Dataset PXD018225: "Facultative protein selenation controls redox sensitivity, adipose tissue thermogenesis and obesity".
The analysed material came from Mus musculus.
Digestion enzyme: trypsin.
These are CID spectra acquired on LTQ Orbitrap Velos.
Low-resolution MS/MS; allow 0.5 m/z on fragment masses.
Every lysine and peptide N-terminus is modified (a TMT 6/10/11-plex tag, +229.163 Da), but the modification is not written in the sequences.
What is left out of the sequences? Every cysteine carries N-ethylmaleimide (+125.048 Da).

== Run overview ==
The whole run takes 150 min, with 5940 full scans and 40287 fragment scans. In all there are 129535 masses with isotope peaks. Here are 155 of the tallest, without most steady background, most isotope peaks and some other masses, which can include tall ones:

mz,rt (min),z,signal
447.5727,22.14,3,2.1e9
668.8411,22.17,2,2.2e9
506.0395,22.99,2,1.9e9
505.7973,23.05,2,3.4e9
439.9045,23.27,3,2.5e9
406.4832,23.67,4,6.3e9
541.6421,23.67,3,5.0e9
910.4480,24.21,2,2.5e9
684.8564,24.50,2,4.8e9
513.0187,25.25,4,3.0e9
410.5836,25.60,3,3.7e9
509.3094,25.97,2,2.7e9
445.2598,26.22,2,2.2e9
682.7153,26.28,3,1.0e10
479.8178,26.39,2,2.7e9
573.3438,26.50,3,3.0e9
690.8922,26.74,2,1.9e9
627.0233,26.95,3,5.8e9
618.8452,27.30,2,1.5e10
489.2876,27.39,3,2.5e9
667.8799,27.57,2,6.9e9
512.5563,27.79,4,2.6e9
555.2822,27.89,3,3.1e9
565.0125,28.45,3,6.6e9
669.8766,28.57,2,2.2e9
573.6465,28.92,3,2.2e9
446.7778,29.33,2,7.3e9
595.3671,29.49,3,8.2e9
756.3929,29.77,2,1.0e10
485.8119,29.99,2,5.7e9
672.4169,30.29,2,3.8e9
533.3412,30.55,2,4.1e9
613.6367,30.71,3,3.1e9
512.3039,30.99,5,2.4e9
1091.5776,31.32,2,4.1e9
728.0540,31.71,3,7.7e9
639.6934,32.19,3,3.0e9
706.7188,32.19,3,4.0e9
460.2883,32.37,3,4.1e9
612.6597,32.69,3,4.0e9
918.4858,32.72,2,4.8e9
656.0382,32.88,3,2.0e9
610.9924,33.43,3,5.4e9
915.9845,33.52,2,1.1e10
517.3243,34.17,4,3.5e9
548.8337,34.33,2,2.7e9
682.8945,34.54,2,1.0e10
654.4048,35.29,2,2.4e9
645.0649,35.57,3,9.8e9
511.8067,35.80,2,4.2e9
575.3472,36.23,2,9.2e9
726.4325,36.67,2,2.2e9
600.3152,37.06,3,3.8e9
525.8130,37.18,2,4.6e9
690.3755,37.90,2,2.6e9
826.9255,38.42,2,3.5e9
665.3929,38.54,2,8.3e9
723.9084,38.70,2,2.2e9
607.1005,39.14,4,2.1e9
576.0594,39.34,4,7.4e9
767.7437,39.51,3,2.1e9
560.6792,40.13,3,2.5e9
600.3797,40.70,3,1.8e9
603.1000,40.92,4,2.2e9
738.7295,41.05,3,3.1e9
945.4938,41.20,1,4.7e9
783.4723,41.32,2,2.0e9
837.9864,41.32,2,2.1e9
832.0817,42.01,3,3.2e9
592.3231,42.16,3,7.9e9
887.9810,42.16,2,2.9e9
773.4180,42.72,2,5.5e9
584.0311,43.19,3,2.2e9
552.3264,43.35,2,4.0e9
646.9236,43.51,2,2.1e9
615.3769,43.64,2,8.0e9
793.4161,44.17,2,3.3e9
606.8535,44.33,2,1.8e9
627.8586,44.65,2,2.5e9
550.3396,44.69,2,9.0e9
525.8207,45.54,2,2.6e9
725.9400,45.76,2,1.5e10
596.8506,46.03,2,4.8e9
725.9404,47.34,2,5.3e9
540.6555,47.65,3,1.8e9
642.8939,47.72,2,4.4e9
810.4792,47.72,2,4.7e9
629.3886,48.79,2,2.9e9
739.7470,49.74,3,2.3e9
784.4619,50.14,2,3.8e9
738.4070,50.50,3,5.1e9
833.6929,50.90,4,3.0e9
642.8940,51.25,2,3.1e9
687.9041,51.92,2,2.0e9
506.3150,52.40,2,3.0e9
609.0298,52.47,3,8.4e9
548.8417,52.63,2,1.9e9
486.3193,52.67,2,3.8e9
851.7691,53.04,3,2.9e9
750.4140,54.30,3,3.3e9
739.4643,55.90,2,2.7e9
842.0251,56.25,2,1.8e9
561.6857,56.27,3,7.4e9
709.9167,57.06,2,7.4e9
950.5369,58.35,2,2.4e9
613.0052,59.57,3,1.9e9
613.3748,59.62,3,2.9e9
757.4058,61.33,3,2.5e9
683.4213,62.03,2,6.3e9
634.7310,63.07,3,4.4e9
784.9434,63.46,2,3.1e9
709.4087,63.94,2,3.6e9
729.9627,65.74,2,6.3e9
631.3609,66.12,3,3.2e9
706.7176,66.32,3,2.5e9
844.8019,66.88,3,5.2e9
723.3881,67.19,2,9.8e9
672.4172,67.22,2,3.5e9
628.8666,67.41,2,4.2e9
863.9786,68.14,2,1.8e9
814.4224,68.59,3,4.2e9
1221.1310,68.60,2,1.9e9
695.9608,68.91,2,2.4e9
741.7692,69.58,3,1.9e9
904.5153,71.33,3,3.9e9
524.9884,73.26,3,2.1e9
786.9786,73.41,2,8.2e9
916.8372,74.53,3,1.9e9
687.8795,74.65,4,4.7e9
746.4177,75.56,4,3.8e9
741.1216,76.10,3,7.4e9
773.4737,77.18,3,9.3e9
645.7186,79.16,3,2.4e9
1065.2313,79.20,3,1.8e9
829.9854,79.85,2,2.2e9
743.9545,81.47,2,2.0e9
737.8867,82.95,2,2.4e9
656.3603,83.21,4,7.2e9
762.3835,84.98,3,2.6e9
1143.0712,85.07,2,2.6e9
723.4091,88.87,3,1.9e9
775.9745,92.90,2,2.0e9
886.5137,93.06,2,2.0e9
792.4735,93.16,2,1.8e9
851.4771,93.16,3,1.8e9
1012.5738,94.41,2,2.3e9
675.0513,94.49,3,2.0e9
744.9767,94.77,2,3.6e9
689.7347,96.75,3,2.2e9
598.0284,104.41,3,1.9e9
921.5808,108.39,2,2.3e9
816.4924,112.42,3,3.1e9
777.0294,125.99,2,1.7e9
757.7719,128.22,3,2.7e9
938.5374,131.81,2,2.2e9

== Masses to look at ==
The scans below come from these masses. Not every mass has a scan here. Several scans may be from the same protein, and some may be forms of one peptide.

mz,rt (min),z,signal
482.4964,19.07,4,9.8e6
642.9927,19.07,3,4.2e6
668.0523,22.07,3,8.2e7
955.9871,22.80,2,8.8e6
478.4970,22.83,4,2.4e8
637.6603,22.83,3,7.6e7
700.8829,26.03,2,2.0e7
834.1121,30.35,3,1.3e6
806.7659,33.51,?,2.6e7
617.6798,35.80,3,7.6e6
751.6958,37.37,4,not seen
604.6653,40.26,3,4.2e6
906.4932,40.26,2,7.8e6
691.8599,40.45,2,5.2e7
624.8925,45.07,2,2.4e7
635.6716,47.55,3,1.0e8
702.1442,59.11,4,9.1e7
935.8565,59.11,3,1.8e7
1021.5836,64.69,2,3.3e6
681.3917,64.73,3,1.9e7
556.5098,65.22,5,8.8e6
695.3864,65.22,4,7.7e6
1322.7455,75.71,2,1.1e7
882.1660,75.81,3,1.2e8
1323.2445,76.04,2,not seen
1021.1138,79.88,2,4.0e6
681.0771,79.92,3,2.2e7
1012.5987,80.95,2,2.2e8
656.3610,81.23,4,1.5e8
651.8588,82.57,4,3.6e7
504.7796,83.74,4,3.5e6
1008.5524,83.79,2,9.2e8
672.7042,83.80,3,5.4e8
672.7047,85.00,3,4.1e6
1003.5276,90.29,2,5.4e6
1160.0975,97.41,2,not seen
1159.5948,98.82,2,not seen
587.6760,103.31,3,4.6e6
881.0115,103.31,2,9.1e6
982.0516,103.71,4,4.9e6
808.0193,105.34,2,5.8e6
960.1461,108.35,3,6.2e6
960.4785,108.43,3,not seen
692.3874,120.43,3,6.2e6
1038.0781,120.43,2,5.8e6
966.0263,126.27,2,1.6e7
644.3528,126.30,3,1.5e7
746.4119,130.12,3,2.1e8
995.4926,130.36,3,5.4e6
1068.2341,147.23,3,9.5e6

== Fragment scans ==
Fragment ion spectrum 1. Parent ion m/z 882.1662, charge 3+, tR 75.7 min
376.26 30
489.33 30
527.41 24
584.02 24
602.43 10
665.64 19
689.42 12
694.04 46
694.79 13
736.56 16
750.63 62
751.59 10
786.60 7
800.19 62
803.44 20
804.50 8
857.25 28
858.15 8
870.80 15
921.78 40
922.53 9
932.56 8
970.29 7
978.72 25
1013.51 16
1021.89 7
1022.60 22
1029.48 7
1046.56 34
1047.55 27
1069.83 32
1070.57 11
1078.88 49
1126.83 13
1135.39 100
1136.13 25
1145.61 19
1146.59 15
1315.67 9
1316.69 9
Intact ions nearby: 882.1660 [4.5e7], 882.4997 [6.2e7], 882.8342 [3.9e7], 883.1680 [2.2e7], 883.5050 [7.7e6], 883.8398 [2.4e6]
Match: VGSHITGGDIYGIVNENSLIK [0.99]
Protein: V-type proton ATPase catalytic subunit A (Atp6v1a, P50516)
Matched peaks: y1 at 376.26, y2 at 489.33, b9^2 at 527.41, b10^2 at 584.02, y3 at 602.43, b11^2 at 665.64, y4 at 689.42, b12^2 at 694.04, b13^2 at 750.63, y5-17 at 786.60, b14^2 at 800.19, y5 at 803.44, y5 M+1 at 804.50, b15^2 at 857.25, b16^2 at 921.78, y6 at 932.56, b17^2 at 978.72, b18-17^2 or b18-18^2 at 1013.51, b18^2 at 1021.89, y7-17 at 1029.48, y7 at 1046.56, y7 M+1 at 1047.55, b19^2 at 1078.88, b20^2 at 1135.39, y8 at 1145.61, y8 M+1 at 1146.59, y10 at 1315.67, y10 M+1 at 1316.69

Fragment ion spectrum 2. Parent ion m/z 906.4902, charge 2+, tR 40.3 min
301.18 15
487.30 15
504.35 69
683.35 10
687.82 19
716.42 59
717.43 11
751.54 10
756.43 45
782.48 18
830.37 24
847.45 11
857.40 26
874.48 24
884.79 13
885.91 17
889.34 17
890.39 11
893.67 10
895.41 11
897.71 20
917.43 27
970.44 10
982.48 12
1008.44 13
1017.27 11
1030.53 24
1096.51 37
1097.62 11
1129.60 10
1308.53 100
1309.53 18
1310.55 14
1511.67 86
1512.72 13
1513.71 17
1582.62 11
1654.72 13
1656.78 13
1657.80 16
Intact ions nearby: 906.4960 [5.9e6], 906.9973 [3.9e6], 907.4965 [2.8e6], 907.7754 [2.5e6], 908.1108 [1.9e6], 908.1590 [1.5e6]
Match: APGCVLSNPDQK [0.99]
Protein: Nuclear factor 1 C-type (Nfic, P70255)
Matched peaks: b1 at 301.18, y2-17 at 487.30, y2 at 504.35, b4 at 683.35, y4 at 716.42, y4 M+1 at 717.43, y11^2 at 756.43, b5 at 782.48, y5 at 830.37, b6 at 895.41, prec-18^2 at 897.71, y6 at 917.43, b7 at 982.48, y7 at 1030.53, b8 at 1096.51, b8 M+1 at 1097.62, y8 at 1129.60, b10 at 1308.53, b10 M+1 at 1309.53, y11 at 1511.67, y11 M+1 at 1512.72

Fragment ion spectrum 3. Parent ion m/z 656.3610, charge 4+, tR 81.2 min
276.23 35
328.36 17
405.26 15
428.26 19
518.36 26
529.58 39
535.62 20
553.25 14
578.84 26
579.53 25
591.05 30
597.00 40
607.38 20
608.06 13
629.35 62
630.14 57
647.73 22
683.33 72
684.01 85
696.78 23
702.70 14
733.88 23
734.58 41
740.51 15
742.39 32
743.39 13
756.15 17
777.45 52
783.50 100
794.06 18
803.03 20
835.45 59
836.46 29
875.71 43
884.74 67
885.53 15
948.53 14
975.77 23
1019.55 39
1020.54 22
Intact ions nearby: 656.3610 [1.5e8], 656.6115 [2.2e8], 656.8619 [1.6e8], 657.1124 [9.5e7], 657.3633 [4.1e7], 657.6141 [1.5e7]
Match: LTLYDIAHTPGVAADLSHIETR [0.99]
Protein: Malate dehydrogenase, mitochondrial (Mdh2, P08249)
Matched peaks: y2 at 276.23, y5^2 at 328.36, y3 at 405.26, y7^2 at 428.26, y4 at 518.36, y15^3 at 535.62, b8^2 at 578.84, y17^3 at 597.00, b9^2 at 629.35, y13^2 at 683.33, b18^3 at 702.70, y14^2 at 733.88, y6 at 742.39, y6 M+1 at 743.39, b12^2 at 756.15, b5 at 835.45, b5 M+1 at 836.46, b15-18^2 at 875.71, b15^2 at 884.74, b6 at 948.53, b17-18^2 at 975.77, b7 at 1019.55, b7 M+1 at 1020.54

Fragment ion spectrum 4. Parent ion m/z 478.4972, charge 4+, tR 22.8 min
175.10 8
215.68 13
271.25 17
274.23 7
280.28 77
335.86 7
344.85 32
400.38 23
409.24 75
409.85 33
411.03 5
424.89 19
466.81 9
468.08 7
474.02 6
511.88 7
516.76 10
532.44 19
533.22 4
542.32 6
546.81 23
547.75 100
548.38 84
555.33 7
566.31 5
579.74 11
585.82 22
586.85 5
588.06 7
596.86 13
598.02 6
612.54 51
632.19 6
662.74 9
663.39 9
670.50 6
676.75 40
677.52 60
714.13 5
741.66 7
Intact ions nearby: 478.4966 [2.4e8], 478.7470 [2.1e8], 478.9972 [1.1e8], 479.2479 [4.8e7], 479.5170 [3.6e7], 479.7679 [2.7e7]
Match: RVSFEMDEEERVR [0.99]
Protein: MICOS complex subunit Mic25 (Chchd6, Q91VN4)
Matched peaks: y1 at 175.10, y3^2 at 215.68, y2 at 274.23, y4^2 at 280.28, y5^2 at 344.85, y6-18^2 at 400.38, y6^2 at 409.24, b5^2 at 424.89, y7^2 at 466.81, y8^2 at 532.44, y4-17 at 542.32, b11^3 at 546.81, b7^2 at 547.75, b3-17 at 555.33, b12^3 at 579.74, y9^2 at 596.86, b8^2 at 612.54, b9^2 at 676.75, y11^2 at 714.13, b10^2 at 741.66

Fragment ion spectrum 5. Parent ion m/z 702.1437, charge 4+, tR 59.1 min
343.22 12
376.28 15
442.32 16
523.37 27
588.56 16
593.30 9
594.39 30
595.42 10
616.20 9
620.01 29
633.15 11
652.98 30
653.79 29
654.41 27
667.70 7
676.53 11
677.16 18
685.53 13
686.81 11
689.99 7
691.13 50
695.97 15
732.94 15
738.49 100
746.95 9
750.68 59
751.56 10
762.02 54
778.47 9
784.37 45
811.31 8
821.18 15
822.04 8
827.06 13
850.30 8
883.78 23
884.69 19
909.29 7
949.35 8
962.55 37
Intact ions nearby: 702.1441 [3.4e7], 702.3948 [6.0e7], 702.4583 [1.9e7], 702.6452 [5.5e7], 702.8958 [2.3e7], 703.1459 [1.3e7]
Match: CVQHQEVKPYTMALAFK [0.99]
Protein: 5-formyltetrahydrofolate cyclo-ligase (Mthfsl, L7N466)
Matched peaks: y1 at 376.28, y2 at 523.37, y3 at 594.39, y3 M+1 at 595.42, b11^3 at 633.15, b3 at 685.53, b14^3 at 738.49, y15^3 at 750.68, b15^3 at 762.02, y5 at 778.47, b11^2 at 949.35

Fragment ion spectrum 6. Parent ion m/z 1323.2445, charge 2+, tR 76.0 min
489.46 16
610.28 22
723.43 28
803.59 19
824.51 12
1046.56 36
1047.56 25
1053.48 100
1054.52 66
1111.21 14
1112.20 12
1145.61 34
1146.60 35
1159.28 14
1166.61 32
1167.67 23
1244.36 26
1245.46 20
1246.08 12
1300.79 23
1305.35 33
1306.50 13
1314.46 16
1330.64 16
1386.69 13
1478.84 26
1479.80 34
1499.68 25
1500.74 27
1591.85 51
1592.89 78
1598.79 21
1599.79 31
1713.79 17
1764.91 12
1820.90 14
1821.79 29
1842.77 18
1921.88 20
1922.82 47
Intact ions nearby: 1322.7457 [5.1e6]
Match: VGSHITGGDIYGIVNENSLIK with an M+1 precursor [0.90]; alternatively VGSHITGGDIYGIVN(deam)ENSLIK [0.10]
A deamidated peptide is hard to tell from a heavier isotope of the unmodified one.
Protein: V-type proton ATPase catalytic subunit A (Atp6v1a, P50516)
Matched peaks (first sequence): y2 at 489.46, b4 at 610.28, b5 at 723.43, y5 at 803.59, b6 at 824.51, y7 at 1046.56, y7 M+1 at 1047.56, b9 at 1053.48, b9 M+1 at 1054.52, y8 at 1145.61, b10 at 1166.61, b10 M+1 at 1167.67, b12 at 1386.69, y11 at 1478.84, b13 at 1499.68, b13 M+1 at 1500.74, y12 at 1591.85, b14 at 1598.79, y15 at 1820.90, y16 at 1921.88

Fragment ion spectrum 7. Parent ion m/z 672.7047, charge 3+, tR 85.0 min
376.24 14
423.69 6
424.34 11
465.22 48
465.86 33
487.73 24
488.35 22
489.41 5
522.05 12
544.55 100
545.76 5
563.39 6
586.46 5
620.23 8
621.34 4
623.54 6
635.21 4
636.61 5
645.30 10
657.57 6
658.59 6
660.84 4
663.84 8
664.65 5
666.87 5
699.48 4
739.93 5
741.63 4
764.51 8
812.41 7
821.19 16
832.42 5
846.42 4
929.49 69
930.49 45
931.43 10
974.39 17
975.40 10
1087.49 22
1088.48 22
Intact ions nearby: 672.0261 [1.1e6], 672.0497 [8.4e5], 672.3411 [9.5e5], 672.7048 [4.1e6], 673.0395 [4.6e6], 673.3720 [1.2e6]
Match: GYLGPEQLPDCLK [0.99]
Protein: Malate dehydrogenase, mitochondrial (Mdh2, P08249)
Matched peaks: y1 at 376.24, b6^2 at 423.69, y5^2 at 465.22, b7^2 at 487.73, y6^2 at 522.05, b8^2 at 544.55, b3 at 563.39, b4 at 620.23, prec-18^3 at 666.87, b11^2 at 764.51, b12^2 at 821.19, y4 at 832.42, b6 at 846.42, y5 at 929.49, y5 M+1 at 930.49, b7 at 974.39, b7 M+1 at 975.40, b8 at 1087.49

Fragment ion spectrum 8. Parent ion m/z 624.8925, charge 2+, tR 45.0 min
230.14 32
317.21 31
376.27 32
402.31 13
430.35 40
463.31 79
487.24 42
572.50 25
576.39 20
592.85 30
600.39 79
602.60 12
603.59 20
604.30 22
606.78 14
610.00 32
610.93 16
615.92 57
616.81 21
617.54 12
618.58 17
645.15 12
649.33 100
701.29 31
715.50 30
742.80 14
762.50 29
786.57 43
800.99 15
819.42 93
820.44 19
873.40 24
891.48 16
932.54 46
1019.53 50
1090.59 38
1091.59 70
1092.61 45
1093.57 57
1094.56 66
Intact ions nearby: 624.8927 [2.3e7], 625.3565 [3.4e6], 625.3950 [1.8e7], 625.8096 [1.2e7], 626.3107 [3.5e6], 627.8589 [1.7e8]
Match: SLGLWSK [0.99]
Protein: GRAM domain-containing protein 2B (Gramd2b, Q6PEM6)
Matched peaks: b1 at 317.21, y1 at 376.27, a2 at 402.31, b2 at 430.35, y2 at 463.31, b3 at 487.24, b4 at 600.39, prec-18^2 at 615.92, y3 at 649.33, y4 at 762.50, b5 at 786.57, y5 at 819.42, y5 M+1 at 820.44, b6 at 873.40, y6 at 932.54

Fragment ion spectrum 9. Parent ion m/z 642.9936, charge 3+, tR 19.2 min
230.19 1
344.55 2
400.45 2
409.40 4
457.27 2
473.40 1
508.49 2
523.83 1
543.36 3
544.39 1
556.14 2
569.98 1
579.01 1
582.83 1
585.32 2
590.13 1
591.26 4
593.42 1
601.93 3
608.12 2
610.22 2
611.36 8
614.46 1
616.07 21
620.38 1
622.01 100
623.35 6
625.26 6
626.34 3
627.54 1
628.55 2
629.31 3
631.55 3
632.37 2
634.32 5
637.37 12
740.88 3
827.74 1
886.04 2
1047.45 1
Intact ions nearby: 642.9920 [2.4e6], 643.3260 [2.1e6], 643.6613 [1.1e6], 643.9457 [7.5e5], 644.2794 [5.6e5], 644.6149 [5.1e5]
Match: RVSFEM(ox)DEEERVR [0.90]
Protein: MICOS complex subunit Mic25 (Chchd6, Q91VN4)
Matched peaks: y6^2 at 409.40, b8-18^2 at 611.36, prec-18^3 at 637.37

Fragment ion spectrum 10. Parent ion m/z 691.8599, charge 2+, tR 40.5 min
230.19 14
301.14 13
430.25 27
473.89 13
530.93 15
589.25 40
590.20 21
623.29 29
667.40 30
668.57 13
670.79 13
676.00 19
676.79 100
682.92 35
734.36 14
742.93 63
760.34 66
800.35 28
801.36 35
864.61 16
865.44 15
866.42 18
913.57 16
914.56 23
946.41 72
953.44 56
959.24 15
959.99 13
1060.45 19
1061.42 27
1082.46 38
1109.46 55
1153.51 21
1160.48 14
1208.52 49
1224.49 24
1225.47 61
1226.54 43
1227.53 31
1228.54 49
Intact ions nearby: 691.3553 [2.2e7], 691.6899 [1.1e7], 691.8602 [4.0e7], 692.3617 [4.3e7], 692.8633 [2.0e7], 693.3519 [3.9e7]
Match: AESGWWYVR [0.99]
Protein: SH3 and PX domain-containing protein 2A (Sh3pxd2a, O89032)
Matched peaks: b1 at 301.14, b2 at 430.25, y4 at 623.29, prec-18^2 at 682.92, b5 at 760.34, y6 at 866.42, b6 at 946.41, y7 at 953.44, y8 at 1082.46, b7 at 1109.46, b8 at 1208.52

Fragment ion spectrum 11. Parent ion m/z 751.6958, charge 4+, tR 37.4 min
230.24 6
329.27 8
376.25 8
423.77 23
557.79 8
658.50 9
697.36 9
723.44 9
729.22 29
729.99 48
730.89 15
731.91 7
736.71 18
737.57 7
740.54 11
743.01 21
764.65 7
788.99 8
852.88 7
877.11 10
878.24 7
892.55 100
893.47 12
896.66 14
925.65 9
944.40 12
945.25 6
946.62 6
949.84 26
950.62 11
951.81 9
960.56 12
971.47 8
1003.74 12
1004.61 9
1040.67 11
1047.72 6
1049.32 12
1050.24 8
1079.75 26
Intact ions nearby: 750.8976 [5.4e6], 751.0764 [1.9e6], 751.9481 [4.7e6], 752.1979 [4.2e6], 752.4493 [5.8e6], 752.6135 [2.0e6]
Match: VPSAESGGGLQSSAVKEDLKK [0.90]
Protein: MICOS complex subunit Mic25 (Chchd6, Q91VN4)
Matched peaks: b1 at 329.27, y1 at 376.25, y3^2 at 423.77, b14^2 at 729.22, y16^3 at 764.65, b20^3 at 877.11, y20^3 at 892.55, y10^2 at 896.66, y11^2 at 960.56, b9 at 971.47, b18^2 at 1079.75

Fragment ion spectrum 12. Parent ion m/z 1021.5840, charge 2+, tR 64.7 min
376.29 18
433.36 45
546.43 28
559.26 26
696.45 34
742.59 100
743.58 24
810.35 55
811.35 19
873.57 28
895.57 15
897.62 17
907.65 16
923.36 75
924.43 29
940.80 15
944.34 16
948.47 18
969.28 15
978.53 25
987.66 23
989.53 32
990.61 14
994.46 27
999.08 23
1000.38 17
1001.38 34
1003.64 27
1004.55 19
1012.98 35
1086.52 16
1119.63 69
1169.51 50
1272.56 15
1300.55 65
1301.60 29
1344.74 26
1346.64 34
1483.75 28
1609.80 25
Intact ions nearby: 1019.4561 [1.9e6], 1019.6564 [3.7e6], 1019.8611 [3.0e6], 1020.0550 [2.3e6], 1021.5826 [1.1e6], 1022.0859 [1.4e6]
Match: AEEHNIVFMPVIGK [0.99]
Protein: Tuftelin-interacting protein 11 (Tfip11, Q9ERA6)
Matched peaks: y1 at 376.29, y2 at 433.36, y3 at 546.43, b3 at 559.26, b4 at 696.45, y5 or y11^2 at 742.59, b5 at 810.35, b5 M+1 at 811.35, y6 at 873.57, a6 at 895.57, b6 at 923.36, b6 M+1 at 924.43, a7 at 994.46, y7-17 at 1003.64, prec-18^2 at 1012.98, y8 at 1119.63, b8 at 1169.51, a9 at 1272.56, b9 at 1300.55, b9 M+1 at 1301.60, y10 at 1346.64, y11 at 1483.75, b12 at 1609.80

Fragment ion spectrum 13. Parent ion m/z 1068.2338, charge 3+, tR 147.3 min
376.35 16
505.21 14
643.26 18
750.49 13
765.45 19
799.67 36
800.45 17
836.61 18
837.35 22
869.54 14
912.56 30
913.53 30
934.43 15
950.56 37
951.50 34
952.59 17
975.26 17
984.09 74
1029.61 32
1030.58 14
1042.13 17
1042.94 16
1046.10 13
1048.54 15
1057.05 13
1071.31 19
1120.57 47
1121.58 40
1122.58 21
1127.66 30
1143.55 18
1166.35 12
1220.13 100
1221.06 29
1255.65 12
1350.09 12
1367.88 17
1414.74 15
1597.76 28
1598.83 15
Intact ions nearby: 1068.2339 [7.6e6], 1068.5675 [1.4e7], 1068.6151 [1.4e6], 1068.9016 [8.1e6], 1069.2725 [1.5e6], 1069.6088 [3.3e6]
Match: AVENPTATEIQDVCSAVGLNAFLEK [0.99]
Protein: Signal recognition particle 19 kDa protein (Srp19, Q9D104)
Matched peaks: y1 at 376.35, y2 at 505.21, b4 at 643.26, y4 at 765.45, b13^2 at 799.67, y5 at 836.61, b7 at 912.56, b14^2 at 913.53, y6 at 950.56, b17^2 at 1042.13, y8 at 1120.57, y8 M+1 at 1121.58, b10 at 1255.65, b23^2 at 1350.09, b13 at 1597.76, b13 M+1 at 1598.83

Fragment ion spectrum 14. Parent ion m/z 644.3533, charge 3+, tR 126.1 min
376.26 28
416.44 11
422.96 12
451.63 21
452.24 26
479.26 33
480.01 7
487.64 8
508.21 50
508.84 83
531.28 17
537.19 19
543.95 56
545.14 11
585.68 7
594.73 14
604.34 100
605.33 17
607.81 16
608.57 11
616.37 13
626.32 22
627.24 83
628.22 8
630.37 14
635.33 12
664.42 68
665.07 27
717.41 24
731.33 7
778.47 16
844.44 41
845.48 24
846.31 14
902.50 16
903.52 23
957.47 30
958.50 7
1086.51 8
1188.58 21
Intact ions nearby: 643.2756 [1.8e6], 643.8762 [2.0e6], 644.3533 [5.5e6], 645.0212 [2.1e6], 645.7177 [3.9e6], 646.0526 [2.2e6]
Match: EADWILEQLCK [0.99]
Protein: Alpha-ketoglutarate-dependent dioxygenase alkB homolog 3 (Alkbh3, Q8K1E6)
Matched peaks: y1 at 376.26, b5^2 at 422.96, b6^2 at 479.26, y5^2 at 487.64, b7^2 at 543.95, y2 at 604.34, y2 M+1 at 605.33, b8^2 at 607.81, b9^2 at 664.42, y3 at 717.41, b4 at 731.33, b5 at 844.44, y4 at 845.48, y4 M+1 at 846.31, b6 at 957.47, b6 M+1 at 958.50, b7 at 1086.51

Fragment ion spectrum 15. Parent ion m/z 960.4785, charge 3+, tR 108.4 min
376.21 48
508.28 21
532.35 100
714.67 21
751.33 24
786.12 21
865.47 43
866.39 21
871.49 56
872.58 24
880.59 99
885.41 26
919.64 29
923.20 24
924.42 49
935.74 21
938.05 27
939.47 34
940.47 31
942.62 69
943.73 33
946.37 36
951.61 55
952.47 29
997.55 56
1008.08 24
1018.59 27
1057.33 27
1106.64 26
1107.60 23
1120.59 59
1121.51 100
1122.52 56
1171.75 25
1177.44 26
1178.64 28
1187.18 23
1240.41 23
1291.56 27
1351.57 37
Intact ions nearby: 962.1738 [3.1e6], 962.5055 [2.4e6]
Match: EIYDDLQ(deam)ALHTDDPLTWDYVAR [0.40]; alternatively something else [0.60]
Protein: U3 small nucleolar RNA-associated protein 6 homolog (Utp6, Q8VCY6), if the peptide is right
Matched peaks: y4 at 508.28, y13-18^2 at 786.12, b5 at 865.47, b5 M+1 at 866.39, b13-18^2 at 871.49, b13^2 at 880.59, y16^2 at 951.61, y17^2 at 1008.08, y9 at 1120.59, b8 at 1178.64, b9 at 1291.56

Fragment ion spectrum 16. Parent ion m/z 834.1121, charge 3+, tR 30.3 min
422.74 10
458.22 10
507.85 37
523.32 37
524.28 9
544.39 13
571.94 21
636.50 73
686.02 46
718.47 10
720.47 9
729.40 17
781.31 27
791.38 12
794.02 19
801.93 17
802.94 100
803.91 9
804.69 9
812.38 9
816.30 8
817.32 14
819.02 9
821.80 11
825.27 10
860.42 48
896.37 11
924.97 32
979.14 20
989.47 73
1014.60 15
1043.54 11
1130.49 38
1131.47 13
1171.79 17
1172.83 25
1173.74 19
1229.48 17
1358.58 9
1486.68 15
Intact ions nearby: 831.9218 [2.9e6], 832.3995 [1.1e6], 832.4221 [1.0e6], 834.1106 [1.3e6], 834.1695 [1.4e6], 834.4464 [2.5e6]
Match: KQEAVQEVSFDEEPGPPR [0.99]
Protein: Microtubule-associated serine/threonine-protein kinase 3 (Mast3, Q3U214)
Matched peaks: b3^2 at 422.74, b4^2 at 458.22, b5^2 at 507.85, y5 at 523.32, y5 M+1 at 524.28, b6^2 at 571.94, b7^2 at 636.50, b8^2 at 686.02, b9-18^2 at 720.47, b9^2 at 729.40, y7 at 781.31, b10^2 at 802.94, b11^2 at 860.42, y8 at 896.37, b12^2 at 924.97, b13^2 at 989.47, b5 at 1014.60, y9 at 1043.54, y10 at 1130.49, y10 M+1 at 1131.47, y11 at 1229.48, y12 at 1358.58, y13 at 1486.68

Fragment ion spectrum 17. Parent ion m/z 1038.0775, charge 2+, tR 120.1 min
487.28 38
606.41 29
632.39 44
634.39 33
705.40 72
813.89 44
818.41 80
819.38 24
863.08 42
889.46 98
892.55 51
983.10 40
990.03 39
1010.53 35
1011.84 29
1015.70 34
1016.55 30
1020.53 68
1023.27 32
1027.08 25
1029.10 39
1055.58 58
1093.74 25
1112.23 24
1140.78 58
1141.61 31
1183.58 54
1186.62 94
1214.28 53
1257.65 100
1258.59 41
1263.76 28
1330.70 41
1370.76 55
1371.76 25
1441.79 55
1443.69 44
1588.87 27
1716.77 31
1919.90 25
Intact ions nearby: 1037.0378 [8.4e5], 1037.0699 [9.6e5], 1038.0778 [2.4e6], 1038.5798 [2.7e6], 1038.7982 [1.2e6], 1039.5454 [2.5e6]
Match: EQFALAMYFIQQK [0.99]
Protein: Epidermal growth factor receptor substrate 15-like 1 (Eps15l1, Q60902)
Matched peaks: b2 at 487.28, a3 at 606.41, y3 at 632.39, b3 at 634.39, b4 at 705.40, b5 at 818.41, b5 M+1 at 819.38, b6 at 889.46, y5 at 892.55, b7 at 1020.53, prec-18^2 at 1029.10, y6 at 1055.58, b8 at 1183.58, y7 at 1186.62, y8 at 1257.65, y8 M+1 at 1258.59, b9 at 1330.70, y9 at 1370.76, y9 M+1 at 1371.76, y10 at 1441.79, b10 at 1443.69, y11 at 1588.87, y12 at 1716.77

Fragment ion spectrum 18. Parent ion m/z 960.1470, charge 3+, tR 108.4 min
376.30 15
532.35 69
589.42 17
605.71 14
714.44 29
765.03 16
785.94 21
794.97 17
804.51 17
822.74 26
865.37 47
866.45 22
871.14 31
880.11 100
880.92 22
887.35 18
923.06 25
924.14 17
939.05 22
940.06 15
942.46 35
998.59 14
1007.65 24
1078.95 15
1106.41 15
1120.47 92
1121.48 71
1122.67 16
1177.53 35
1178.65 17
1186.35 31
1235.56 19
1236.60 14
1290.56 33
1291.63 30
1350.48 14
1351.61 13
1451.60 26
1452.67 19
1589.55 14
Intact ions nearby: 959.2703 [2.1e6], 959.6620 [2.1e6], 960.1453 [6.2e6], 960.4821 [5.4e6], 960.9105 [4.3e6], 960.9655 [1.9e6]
Match: EIYDDLQALHTDDPLTWDYVAR [0.90]
Protein: U3 small nucleolar RNA-associated protein 6 homolog (Utp6, Q8VCY6)
Matched peaks: b8^2 at 589.42, b10^2 at 714.44, b11^2 at 765.03, y13-18^2 at 785.94, y13^2 at 794.97, b12^2 at 822.74, b5 at 865.37, b5 M+1 at 866.45, b13-18^2 at 871.14, b13^2 at 880.11, y15^2 at 887.35, y17-18^2 at 998.59, y17^2 at 1007.65, b7 at 1106.41, y9 at 1120.47, y9 M+1 at 1121.48, b8 at 1177.53, b8 M+1 at 1178.65, b18^2 at 1186.35, y10 at 1235.56, y10 M+1 at 1236.60, b9 at 1290.56, b9 M+1 at 1291.63, y11 at 1350.48, y11 M+1 at 1351.61, y12 at 1451.60, y12 M+1 at 1452.67

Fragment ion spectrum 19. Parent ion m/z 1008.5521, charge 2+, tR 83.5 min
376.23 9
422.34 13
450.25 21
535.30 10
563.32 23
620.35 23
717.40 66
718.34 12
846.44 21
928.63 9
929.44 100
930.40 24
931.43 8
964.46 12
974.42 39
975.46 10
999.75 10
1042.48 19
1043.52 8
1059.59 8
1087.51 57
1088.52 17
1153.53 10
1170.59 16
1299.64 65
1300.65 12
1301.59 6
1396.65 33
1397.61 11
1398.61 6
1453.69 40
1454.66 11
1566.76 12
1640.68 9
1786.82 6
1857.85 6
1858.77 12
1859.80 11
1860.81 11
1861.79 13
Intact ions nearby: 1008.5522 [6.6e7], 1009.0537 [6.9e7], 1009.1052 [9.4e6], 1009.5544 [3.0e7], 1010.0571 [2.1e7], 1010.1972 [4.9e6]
Same neutral mass as scan 7, at another charge, but 2 min earlier. The peaks in common include scan 7's b3, b4, b6, b7, b8, y1 and y5.
Match: GYLGPEQLPDCLK [0.99]
Protein: Malate dehydrogenase, mitochondrial (Mdh2, P08249)
Matched peaks: y1 at 376.23, a2 at 422.34, b2 at 450.25, a3 at 535.30, b3 at 563.32, b4 at 620.35, y3 or b5 at 717.40, b6 at 846.44, y5 at 929.44, y5 M+1 at 930.40, b7 at 974.42, b7 M+1 at 975.46, prec-18^2 at 999.75, y6 at 1042.48, y6 M+1 at 1043.52, a8 at 1059.59, b8 at 1087.51, b8 M+1 at 1088.52, y7-17 at 1153.53, y7 at 1170.59, y8 at 1299.64, y8 M+1 at 1300.65, y9 at 1396.65, y9 M+1 at 1397.61, y10 at 1453.69, y10 M+1 at 1454.66, y11 at 1566.76, b12 at 1640.68

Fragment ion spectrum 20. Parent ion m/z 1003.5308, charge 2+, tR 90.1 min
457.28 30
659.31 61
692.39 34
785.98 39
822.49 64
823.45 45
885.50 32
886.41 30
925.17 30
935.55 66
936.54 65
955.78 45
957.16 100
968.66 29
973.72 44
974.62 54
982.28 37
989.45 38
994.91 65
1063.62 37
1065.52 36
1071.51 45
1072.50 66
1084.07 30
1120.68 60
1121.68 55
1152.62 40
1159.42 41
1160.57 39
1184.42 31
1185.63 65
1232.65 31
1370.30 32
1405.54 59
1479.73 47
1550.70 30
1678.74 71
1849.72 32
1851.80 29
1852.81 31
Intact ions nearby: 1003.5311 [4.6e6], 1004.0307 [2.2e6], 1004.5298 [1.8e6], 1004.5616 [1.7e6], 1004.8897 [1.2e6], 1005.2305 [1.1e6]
Match: VQAMYIWVDGTGE(-h2o)GLR [0.15]; alternatively VQAMYIWVD(-h2o)GTGEGLR [0.10]; alternatively VQAMYIWVDGT(-h2o)GEGLR [0.10]; alternatively something else [0.65]
The fragments leave the site open.
Protein: Glutamine synthetase (Glul, P15105), if the peptide is right
Matched peaks (first sequence): b2 at 457.28, b4 at 659.31, b5 at 822.49, y9 at 885.50, b6 at 935.55, prec-18^2 at 994.91, y10 at 1071.51, y11 at 1184.42, b12 at 1550.70

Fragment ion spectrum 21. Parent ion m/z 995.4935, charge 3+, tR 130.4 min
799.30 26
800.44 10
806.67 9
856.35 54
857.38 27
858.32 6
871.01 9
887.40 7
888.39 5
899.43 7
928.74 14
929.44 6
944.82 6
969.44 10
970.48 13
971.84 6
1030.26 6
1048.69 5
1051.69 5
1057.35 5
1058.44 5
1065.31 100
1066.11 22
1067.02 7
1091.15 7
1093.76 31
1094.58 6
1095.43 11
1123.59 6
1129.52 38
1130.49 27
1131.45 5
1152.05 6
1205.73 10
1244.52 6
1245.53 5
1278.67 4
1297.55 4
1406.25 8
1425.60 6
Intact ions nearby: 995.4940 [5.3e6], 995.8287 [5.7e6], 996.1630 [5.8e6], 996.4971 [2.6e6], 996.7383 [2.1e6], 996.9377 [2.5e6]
Match: ITGTN(-nh3)AEVMPAQWEFQIGPCEGIR [0.35]; alternatively something else [0.65]
Protein: Glutamine synthetase (Glul, P15105), if the peptide is right
Matched peaks: y6 at 799.30, y6 M+1 at 800.44, b13^2 at 806.67, y7 at 856.35, y7 M+1 at 857.38, b14^2 or y14-18^2 at 871.01, b7 at 899.43, y15^2 at 928.74, y8 at 969.44, a8 at 970.48, b17^2 at 1065.31, b18^2 at 1093.76, b9 at 1129.52, b9 M+1 at 1130.49, y10 at 1244.52, y10 M+1 at 1245.53, b11 at 1297.55, b12 at 1425.60

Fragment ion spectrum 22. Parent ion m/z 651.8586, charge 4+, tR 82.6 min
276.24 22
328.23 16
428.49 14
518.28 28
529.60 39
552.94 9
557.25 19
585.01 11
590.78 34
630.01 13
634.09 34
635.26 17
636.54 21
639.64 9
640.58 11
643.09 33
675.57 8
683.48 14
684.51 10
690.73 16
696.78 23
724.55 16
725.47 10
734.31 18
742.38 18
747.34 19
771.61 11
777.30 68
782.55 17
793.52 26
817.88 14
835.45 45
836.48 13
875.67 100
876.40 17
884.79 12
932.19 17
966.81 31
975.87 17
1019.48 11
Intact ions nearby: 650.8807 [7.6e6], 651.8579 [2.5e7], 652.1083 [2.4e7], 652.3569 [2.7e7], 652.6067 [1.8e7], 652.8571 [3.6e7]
Relative to scan 3, the neutral mass is about 18.01 Da lighter. Recurring here: scan 3's b5, b7, y2, y4, y5^2 and y6. Shifted by that mass, divided by the ion's charge: scan 3's b15^2 to 875.67, y15^3 to 529.60, y17^3 to 590.78.
Match: LTLYDIAHT(-h2o)PGVAADLSHIETR [0.85]; alternatively something else [0.15]
Protein: Malate dehydrogenase, mitochondrial (Mdh2, P08249)
Matched peaks: y2 at 276.24, y5^2 at 328.23, y4 at 518.28, y15^3 at 529.60, y16^3 at 552.94, b3 or y10^2 at 557.25, y17^3 at 590.78, y13^2 or y19^3 at 683.48, b19^3 at 734.31, y6 at 742.38, b20^3 at 777.30, b13^2 at 782.55, y15^2 at 793.52, b14^2 at 817.88, b5 at 835.45, b5 M+1 at 836.48, b15^2 at 875.67, b16^2 at 932.19, b7 at 1019.48

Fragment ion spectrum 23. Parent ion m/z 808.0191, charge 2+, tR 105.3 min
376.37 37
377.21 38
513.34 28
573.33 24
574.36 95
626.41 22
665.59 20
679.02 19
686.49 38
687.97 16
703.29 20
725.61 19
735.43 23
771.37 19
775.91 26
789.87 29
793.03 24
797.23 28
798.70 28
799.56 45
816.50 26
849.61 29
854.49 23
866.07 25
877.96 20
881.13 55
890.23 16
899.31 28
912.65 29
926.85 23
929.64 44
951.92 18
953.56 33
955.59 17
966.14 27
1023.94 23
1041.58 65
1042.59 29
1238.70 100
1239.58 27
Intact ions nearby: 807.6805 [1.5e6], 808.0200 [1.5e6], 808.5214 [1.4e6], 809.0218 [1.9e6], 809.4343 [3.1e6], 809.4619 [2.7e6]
Match: FPVLILEPTK [0.99]
Protein: Mitogen-activated protein kinase kinase kinase 5 (Map3k5, O35099)
Matched peaks: y1 at 376.37, b1 at 377.21, b3 at 573.33, y3 at 574.36, b4 at 686.49, y4 at 703.29, y5 at 816.50, b6 at 912.65, y6 at 929.64, b7 at 1041.58, y9 at 1238.70, y9 M+1 at 1239.58

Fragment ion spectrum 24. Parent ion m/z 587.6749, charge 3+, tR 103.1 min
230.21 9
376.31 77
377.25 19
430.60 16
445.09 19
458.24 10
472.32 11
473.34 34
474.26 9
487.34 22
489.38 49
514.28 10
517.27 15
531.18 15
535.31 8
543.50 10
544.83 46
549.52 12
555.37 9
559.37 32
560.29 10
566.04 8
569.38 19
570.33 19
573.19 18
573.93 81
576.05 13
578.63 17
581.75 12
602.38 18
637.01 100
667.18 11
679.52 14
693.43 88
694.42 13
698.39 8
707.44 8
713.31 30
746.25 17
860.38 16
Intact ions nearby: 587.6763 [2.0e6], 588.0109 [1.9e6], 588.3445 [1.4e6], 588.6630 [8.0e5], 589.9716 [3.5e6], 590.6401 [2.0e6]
Match: QDEVETEVIIK [0.95]
Protein: 5-formyltetrahydrofolate cyclo-ligase (Mthfsl, L7N466)
Matched peaks: y1 at 376.31, y1 M+1 at 377.25, y2-17 at 472.32, b2 at 473.34, b2 M+1 at 474.26, y2 at 489.38, y7^2 or b7^2 at 531.18, prec-18^3 at 581.75, y3 or b3 at 602.38, b9^2 at 637.01, b10^2 at 693.43

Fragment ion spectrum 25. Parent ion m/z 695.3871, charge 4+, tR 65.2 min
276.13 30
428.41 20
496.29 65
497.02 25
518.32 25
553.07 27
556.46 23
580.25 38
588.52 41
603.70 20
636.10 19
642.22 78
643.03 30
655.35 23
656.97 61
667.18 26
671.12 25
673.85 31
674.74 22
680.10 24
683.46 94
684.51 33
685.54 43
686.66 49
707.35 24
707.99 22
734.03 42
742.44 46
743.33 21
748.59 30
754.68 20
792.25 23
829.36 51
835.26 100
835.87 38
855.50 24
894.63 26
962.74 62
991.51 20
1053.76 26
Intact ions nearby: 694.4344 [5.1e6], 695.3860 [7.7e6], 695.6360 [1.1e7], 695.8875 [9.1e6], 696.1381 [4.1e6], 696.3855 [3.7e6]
Against scan 3, the neutral mass is about 156.10 Da heavier. Shared peaks include scan 3's y2, y4, y6, y7^2, y13^2 and y14^2. Moved by the same mass, divided by the ion's charge: that scan's b5 to 991.51 (b6 here), b8^2 to 656.97 (b9^2 here), b9^2 to 707.35 (b10^2 here), b15^2 to 962.74 (b16^2 here), b18^3 to 754.68 (b19^3 here).
Match: RLTLYDIAHTPGVAADLSHIETR [0.99]
Protein: Malate dehydrogenase, mitochondrial (Mdh2, P08249)
Matched peaks: y2 at 276.13, y7^2 at 428.41, b6^2 at 496.29, y4 at 518.32, b7^2 at 553.07, b13^3 at 556.46, b14^3 at 580.25, b8^2 at 588.52, b15^3 at 603.70, b16^3 at 642.22, y5 at 655.35, b9^2 at 656.97, b17^3 at 680.10, y13^2 at 683.46, b10^2 at 707.35, y14^2 at 734.03, y6 at 742.44, y6 M+1 at 743.33, b19^3 at 754.68, b20^3 at 792.25, b21^3 at 835.26, y7 at 855.50, y17^2 at 894.63, b16^2 at 962.74, b6 at 991.51, b18-18^2 at 1053.76

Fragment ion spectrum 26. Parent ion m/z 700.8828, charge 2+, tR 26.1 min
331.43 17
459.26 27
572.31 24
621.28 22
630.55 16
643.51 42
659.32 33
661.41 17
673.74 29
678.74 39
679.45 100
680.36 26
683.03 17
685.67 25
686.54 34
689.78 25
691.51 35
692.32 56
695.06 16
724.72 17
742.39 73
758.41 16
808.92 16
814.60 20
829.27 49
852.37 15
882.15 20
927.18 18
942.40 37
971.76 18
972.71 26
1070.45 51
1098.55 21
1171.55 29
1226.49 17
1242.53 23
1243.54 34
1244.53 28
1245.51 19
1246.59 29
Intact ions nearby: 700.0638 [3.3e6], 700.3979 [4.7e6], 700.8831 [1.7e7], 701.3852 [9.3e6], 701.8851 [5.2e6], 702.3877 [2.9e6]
Match: TQLAVCQQR [0.99]
Protein: Peptidyl-prolyl cis-trans isomerase FKBP4 (Fkbp4, P30416)
Matched peaks: b2 at 459.26, b3 at 572.31, y4 at 659.32, prec-18^2 at 692.32, b5 at 742.39, y5 at 758.41, y6 at 829.27, y7 at 942.40, y8 at 1070.45, b7 at 1098.55, b8 at 1226.49

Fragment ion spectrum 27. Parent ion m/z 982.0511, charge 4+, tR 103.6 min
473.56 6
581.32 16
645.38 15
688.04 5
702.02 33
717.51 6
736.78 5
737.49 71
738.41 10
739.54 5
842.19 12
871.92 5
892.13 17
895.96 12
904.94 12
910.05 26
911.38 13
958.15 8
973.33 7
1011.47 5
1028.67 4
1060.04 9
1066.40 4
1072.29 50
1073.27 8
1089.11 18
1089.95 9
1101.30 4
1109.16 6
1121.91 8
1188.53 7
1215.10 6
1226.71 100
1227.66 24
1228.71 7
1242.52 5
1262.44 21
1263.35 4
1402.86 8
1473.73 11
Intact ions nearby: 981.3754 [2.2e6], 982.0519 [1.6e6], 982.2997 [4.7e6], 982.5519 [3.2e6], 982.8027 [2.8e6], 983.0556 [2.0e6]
Match: KGTAETDQLAPIVPLNPGDLTFLGGEDGQKR [0.90]
Protein: Mediator of RNA polymerase II transcription subunit 12 (Med12, A2AGH6)
Matched peaks: b5^2 at 473.56, b7^2 at 581.32, b8^2 at 645.38, b9^2 at 702.02, b10^2 at 737.49, y22^3 or b12^2 at 842.19, b13^2 at 892.13, y15^2 at 910.05, y16-18^2 at 958.15, b6-18 at 1028.67, y18^2 at 1072.29, y19^2 or b18-18^2 at 1121.91, y9 at 1188.53, y21^2 at 1226.71, y22^2 at 1262.44, b9 at 1402.86, b10 at 1473.73

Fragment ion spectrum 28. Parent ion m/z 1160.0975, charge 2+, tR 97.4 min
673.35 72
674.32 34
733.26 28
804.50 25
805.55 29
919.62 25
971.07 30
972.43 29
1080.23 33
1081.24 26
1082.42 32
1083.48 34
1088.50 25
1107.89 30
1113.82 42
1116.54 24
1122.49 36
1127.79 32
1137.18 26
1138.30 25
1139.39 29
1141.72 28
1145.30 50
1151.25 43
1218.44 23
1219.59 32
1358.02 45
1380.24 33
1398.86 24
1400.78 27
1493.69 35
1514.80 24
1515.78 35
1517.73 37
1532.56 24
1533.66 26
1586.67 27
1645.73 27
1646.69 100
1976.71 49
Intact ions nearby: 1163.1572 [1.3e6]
Match: ISGADINSICQESGMLAVR with an M+1 precursor [0.50]; alternatively ISGADIN(deam)SICQESGMLAVR [0.05]; alternatively something else [0.45]
A deamidated peptide is hard to tell from a heavier isotope of the unmodified one.
Protein: 26S proteasome regulatory subunit 6B (Psmc4, P54775), if the peptide is right
Matched peaks (first sequence): b5 at 673.35, b5 M+1 at 674.32, y7 at 733.26, y9-18 at 972.43, y10 at 1218.44, y12-18 at 1400.78, y13-18 at 1514.80, y13 at 1532.56, y13 M+1 at 1533.66, y14 at 1645.73

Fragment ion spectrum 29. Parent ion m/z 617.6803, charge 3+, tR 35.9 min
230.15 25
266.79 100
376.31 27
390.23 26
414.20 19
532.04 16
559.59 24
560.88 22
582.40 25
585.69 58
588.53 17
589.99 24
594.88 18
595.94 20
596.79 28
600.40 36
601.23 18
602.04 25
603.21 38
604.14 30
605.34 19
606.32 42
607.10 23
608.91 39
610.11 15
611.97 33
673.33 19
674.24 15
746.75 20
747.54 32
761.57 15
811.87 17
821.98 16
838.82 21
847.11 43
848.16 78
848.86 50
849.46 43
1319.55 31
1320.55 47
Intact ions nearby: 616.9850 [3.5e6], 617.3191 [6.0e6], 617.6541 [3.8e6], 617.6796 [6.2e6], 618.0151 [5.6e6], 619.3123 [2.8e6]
Match: EGWAPASYIDKR [0.90]
Protein: SH3 and PX domain-containing protein 2A (Sh3pxd2a, O89032)
Matched peaks: y2^2 at 266.79, y8^2 at 589.99, b9^2 at 603.21, prec-18^3 at 611.97, b4 at 673.33, y11^2 at 746.75, b11^2 at 838.82, b10 at 1319.55

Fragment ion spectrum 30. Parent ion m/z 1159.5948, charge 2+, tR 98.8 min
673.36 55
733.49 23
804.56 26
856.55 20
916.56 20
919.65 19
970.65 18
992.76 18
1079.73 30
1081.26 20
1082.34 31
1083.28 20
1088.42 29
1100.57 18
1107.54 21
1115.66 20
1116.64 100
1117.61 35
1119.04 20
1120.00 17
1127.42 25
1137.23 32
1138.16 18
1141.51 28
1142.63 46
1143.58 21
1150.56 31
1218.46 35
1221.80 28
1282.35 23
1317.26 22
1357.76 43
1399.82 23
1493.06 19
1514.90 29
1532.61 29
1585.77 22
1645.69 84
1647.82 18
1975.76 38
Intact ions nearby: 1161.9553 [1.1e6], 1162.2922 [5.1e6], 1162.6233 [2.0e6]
Match: ISGADINSICQESGMLAVR [0.90]
Protein: 26S proteasome regulatory subunit 6B (Psmc4, P54775)
Matched peaks: b5 at 673.36, y7 at 733.49, y16^2 at 916.56, b9 at 1100.57, prec-18^2 at 1150.56, y10 at 1218.46, y13 at 1532.61, b12 at 1585.77, y14 at 1645.69, y18 at 1975.76

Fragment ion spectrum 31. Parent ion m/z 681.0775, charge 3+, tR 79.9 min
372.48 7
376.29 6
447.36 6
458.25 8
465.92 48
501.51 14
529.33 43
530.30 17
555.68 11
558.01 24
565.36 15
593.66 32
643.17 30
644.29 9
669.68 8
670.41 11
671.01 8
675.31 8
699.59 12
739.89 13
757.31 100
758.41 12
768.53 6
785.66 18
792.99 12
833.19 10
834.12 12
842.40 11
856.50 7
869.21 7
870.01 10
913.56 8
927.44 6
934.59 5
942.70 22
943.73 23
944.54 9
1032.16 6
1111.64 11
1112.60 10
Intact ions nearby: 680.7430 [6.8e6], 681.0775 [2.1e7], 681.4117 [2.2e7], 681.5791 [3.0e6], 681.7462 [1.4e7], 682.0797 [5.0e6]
Match: LDKDAIAVLDGIPSR [0.99]
Protein: Anaphase-promoting complex subunit 7 (Anapc7, Q9WVM3)
Matched peaks: b2 at 458.25, b4^2 at 465.92, b5^2 at 501.51, y5 at 529.33, y5 M+1 at 530.30, b6^2 at 558.01, b7^2 at 593.66, b8^2 at 643.17, prec-18^3 at 675.31, b9^2 at 699.59, y7 or b10^2 at 757.31, b11^2 at 785.66, b12-18^2 at 833.19, b12^2 at 842.40, y8 at 856.50, b4-17 at 913.56, y9 at 927.44, y11 at 1111.64

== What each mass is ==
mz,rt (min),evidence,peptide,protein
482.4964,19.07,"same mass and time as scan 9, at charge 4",RVSFEM(ox)DEEERVR,Chchd6
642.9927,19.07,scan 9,RVSFEM(ox)DEEERVR,Chchd6
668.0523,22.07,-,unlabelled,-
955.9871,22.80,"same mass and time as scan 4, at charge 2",RVSFEMDEEERVR,Chchd6
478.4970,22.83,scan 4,RVSFEMDEEERVR,Chchd6
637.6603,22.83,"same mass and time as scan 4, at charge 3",RVSFEMDEEERVR,Chchd6
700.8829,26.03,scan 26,TQLAVCQQR,Fkbp4
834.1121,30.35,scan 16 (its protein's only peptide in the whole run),KQEAVQEVSFDEEPGPPR,Mast3 (rests on one peptide)
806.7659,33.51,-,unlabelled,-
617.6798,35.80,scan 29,EGWAPASYIDKR,Sh3pxd2a
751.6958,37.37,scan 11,VPSAESGGGLQSSAVKEDLKK,Chchd6
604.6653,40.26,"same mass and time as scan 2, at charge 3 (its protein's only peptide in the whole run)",APGCVLSNPDQK,Nfic (rests on one peptide)
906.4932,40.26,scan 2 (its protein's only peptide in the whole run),APGCVLSNPDQK,Nfic (rests on one peptide)
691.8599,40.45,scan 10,AESGWWYVR,Sh3pxd2a
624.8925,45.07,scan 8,SLGLWSK,Gramd2b
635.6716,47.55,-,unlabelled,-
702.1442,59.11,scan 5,CVQHQEVKPYTMALAFK,Mthfsl
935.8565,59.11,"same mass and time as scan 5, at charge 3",CVQHQEVKPYTMALAFK,Mthfsl
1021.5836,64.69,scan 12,AEEHNIVFMPVIGK,Tfip11
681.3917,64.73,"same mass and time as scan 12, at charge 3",AEEHNIVFMPVIGK,Tfip11
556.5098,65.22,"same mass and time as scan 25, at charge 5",RLTLYDIAHTPGVAADLSHIETR,Mdh2
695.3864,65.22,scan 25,RLTLYDIAHTPGVAADLSHIETR,Mdh2
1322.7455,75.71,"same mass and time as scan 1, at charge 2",VGSHITGGDIYGIVNENSLIK,Atp6v1a
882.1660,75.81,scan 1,VGSHITGGDIYGIVNENSLIK,Atp6v1a
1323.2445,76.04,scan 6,VGSHITGGDIYGIVNENSLIK with an M+1 precursor,Atp6v1a
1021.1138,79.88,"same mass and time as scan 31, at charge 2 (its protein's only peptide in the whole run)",LDKDAIAVLDGIPSR,Anapc7 (rests on one peptide)
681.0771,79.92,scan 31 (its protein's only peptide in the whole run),LDKDAIAVLDGIPSR,Anapc7 (rests on one peptide)
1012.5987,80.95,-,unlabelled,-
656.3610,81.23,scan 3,LTLYDIAHTPGVAADLSHIETR,Mdh2
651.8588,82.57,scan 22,LTLYDIAHT(-h2o)PGVAADLSHIETR,Mdh2
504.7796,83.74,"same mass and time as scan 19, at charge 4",GYLGPEQLPDCLK,Mdh2
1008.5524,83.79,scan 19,GYLGPEQLPDCLK,Mdh2
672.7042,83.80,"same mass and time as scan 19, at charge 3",GYLGPEQLPDCLK,Mdh2
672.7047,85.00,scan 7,GYLGPEQLPDCLK,Mdh2
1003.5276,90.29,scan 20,VQAMYIWVDGTGE(-h2o)GLR (only a guess),"Glul, if the peptide is right"
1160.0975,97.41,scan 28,ISGADINSICQESGMLAVR with an M+1 precursor (uncertain),"Psmc4, if the peptide is right"
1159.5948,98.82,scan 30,ISGADINSICQESGMLAVR,Psmc4
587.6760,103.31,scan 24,QDEVETEVIIK,Mthfsl
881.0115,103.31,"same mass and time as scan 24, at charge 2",QDEVETEVIIK,Mthfsl
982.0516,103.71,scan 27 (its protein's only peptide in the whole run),KGTAETDQLAPIVPLNPGDLTFLGGEDGQKR,Med12 (rests on one peptide)
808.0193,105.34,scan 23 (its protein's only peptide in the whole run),FPVLILEPTK,Map3k5 (rests on one peptide)
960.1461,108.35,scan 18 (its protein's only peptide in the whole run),EIYDDLQALHTDDPLTWDYVAR,Utp6 (rests on one peptide)
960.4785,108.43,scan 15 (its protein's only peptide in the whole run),EIYDDLQ(deam)ALHTDDPLTWDYVAR (only a guess),"Utp6, if the peptide is right (rests on one peptide)"
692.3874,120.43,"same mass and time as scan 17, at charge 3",EQFALAMYFIQQK,Eps15l1
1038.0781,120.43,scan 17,EQFALAMYFIQQK,Eps15l1
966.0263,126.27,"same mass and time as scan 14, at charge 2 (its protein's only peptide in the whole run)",EADWILEQLCK,Alkbh3 (rests on one peptide)
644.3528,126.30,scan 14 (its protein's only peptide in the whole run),EADWILEQLCK,Alkbh3 (rests on one peptide)
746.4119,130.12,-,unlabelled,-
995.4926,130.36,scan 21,ITGTN(-nh3)AEVMPAQWEFQIGPCEGIR (only a guess),"Glul, if the peptide is right"
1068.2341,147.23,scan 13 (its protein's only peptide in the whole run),AVENPTATEIQDVCSAVGLNAFLEK,Srp19 (rests on one peptide)

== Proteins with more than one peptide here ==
- Scans 3, 7, 19, 22 and 25: 3 peptides of Malate dehydrogenase, mitochondrial (Mdh2, P08249). These scans cover residues 52-74 and 79-91 of its 338 residues.
- Scans 4, 9 and 11: 2 peptides of MICOS complex subunit Mic25 (Chchd6, Q91VN4). These scans cover residues 11-23 and 107-127 of its 273 residues.
- Scans 5 and 24: 2 peptides of 5-formyltetrahydrofolate cyclo-ligase (Mthfsl, L7N466). These scans cover residues 59-69 and 160-176 of its 203 residues.
- Scans 10 and 29: 2 peptides of SH3 and PX domain-containing protein 2A (Sh3pxd2a, O89032). These scans cover residues 493-504 and 866-874 of its 1124 residues.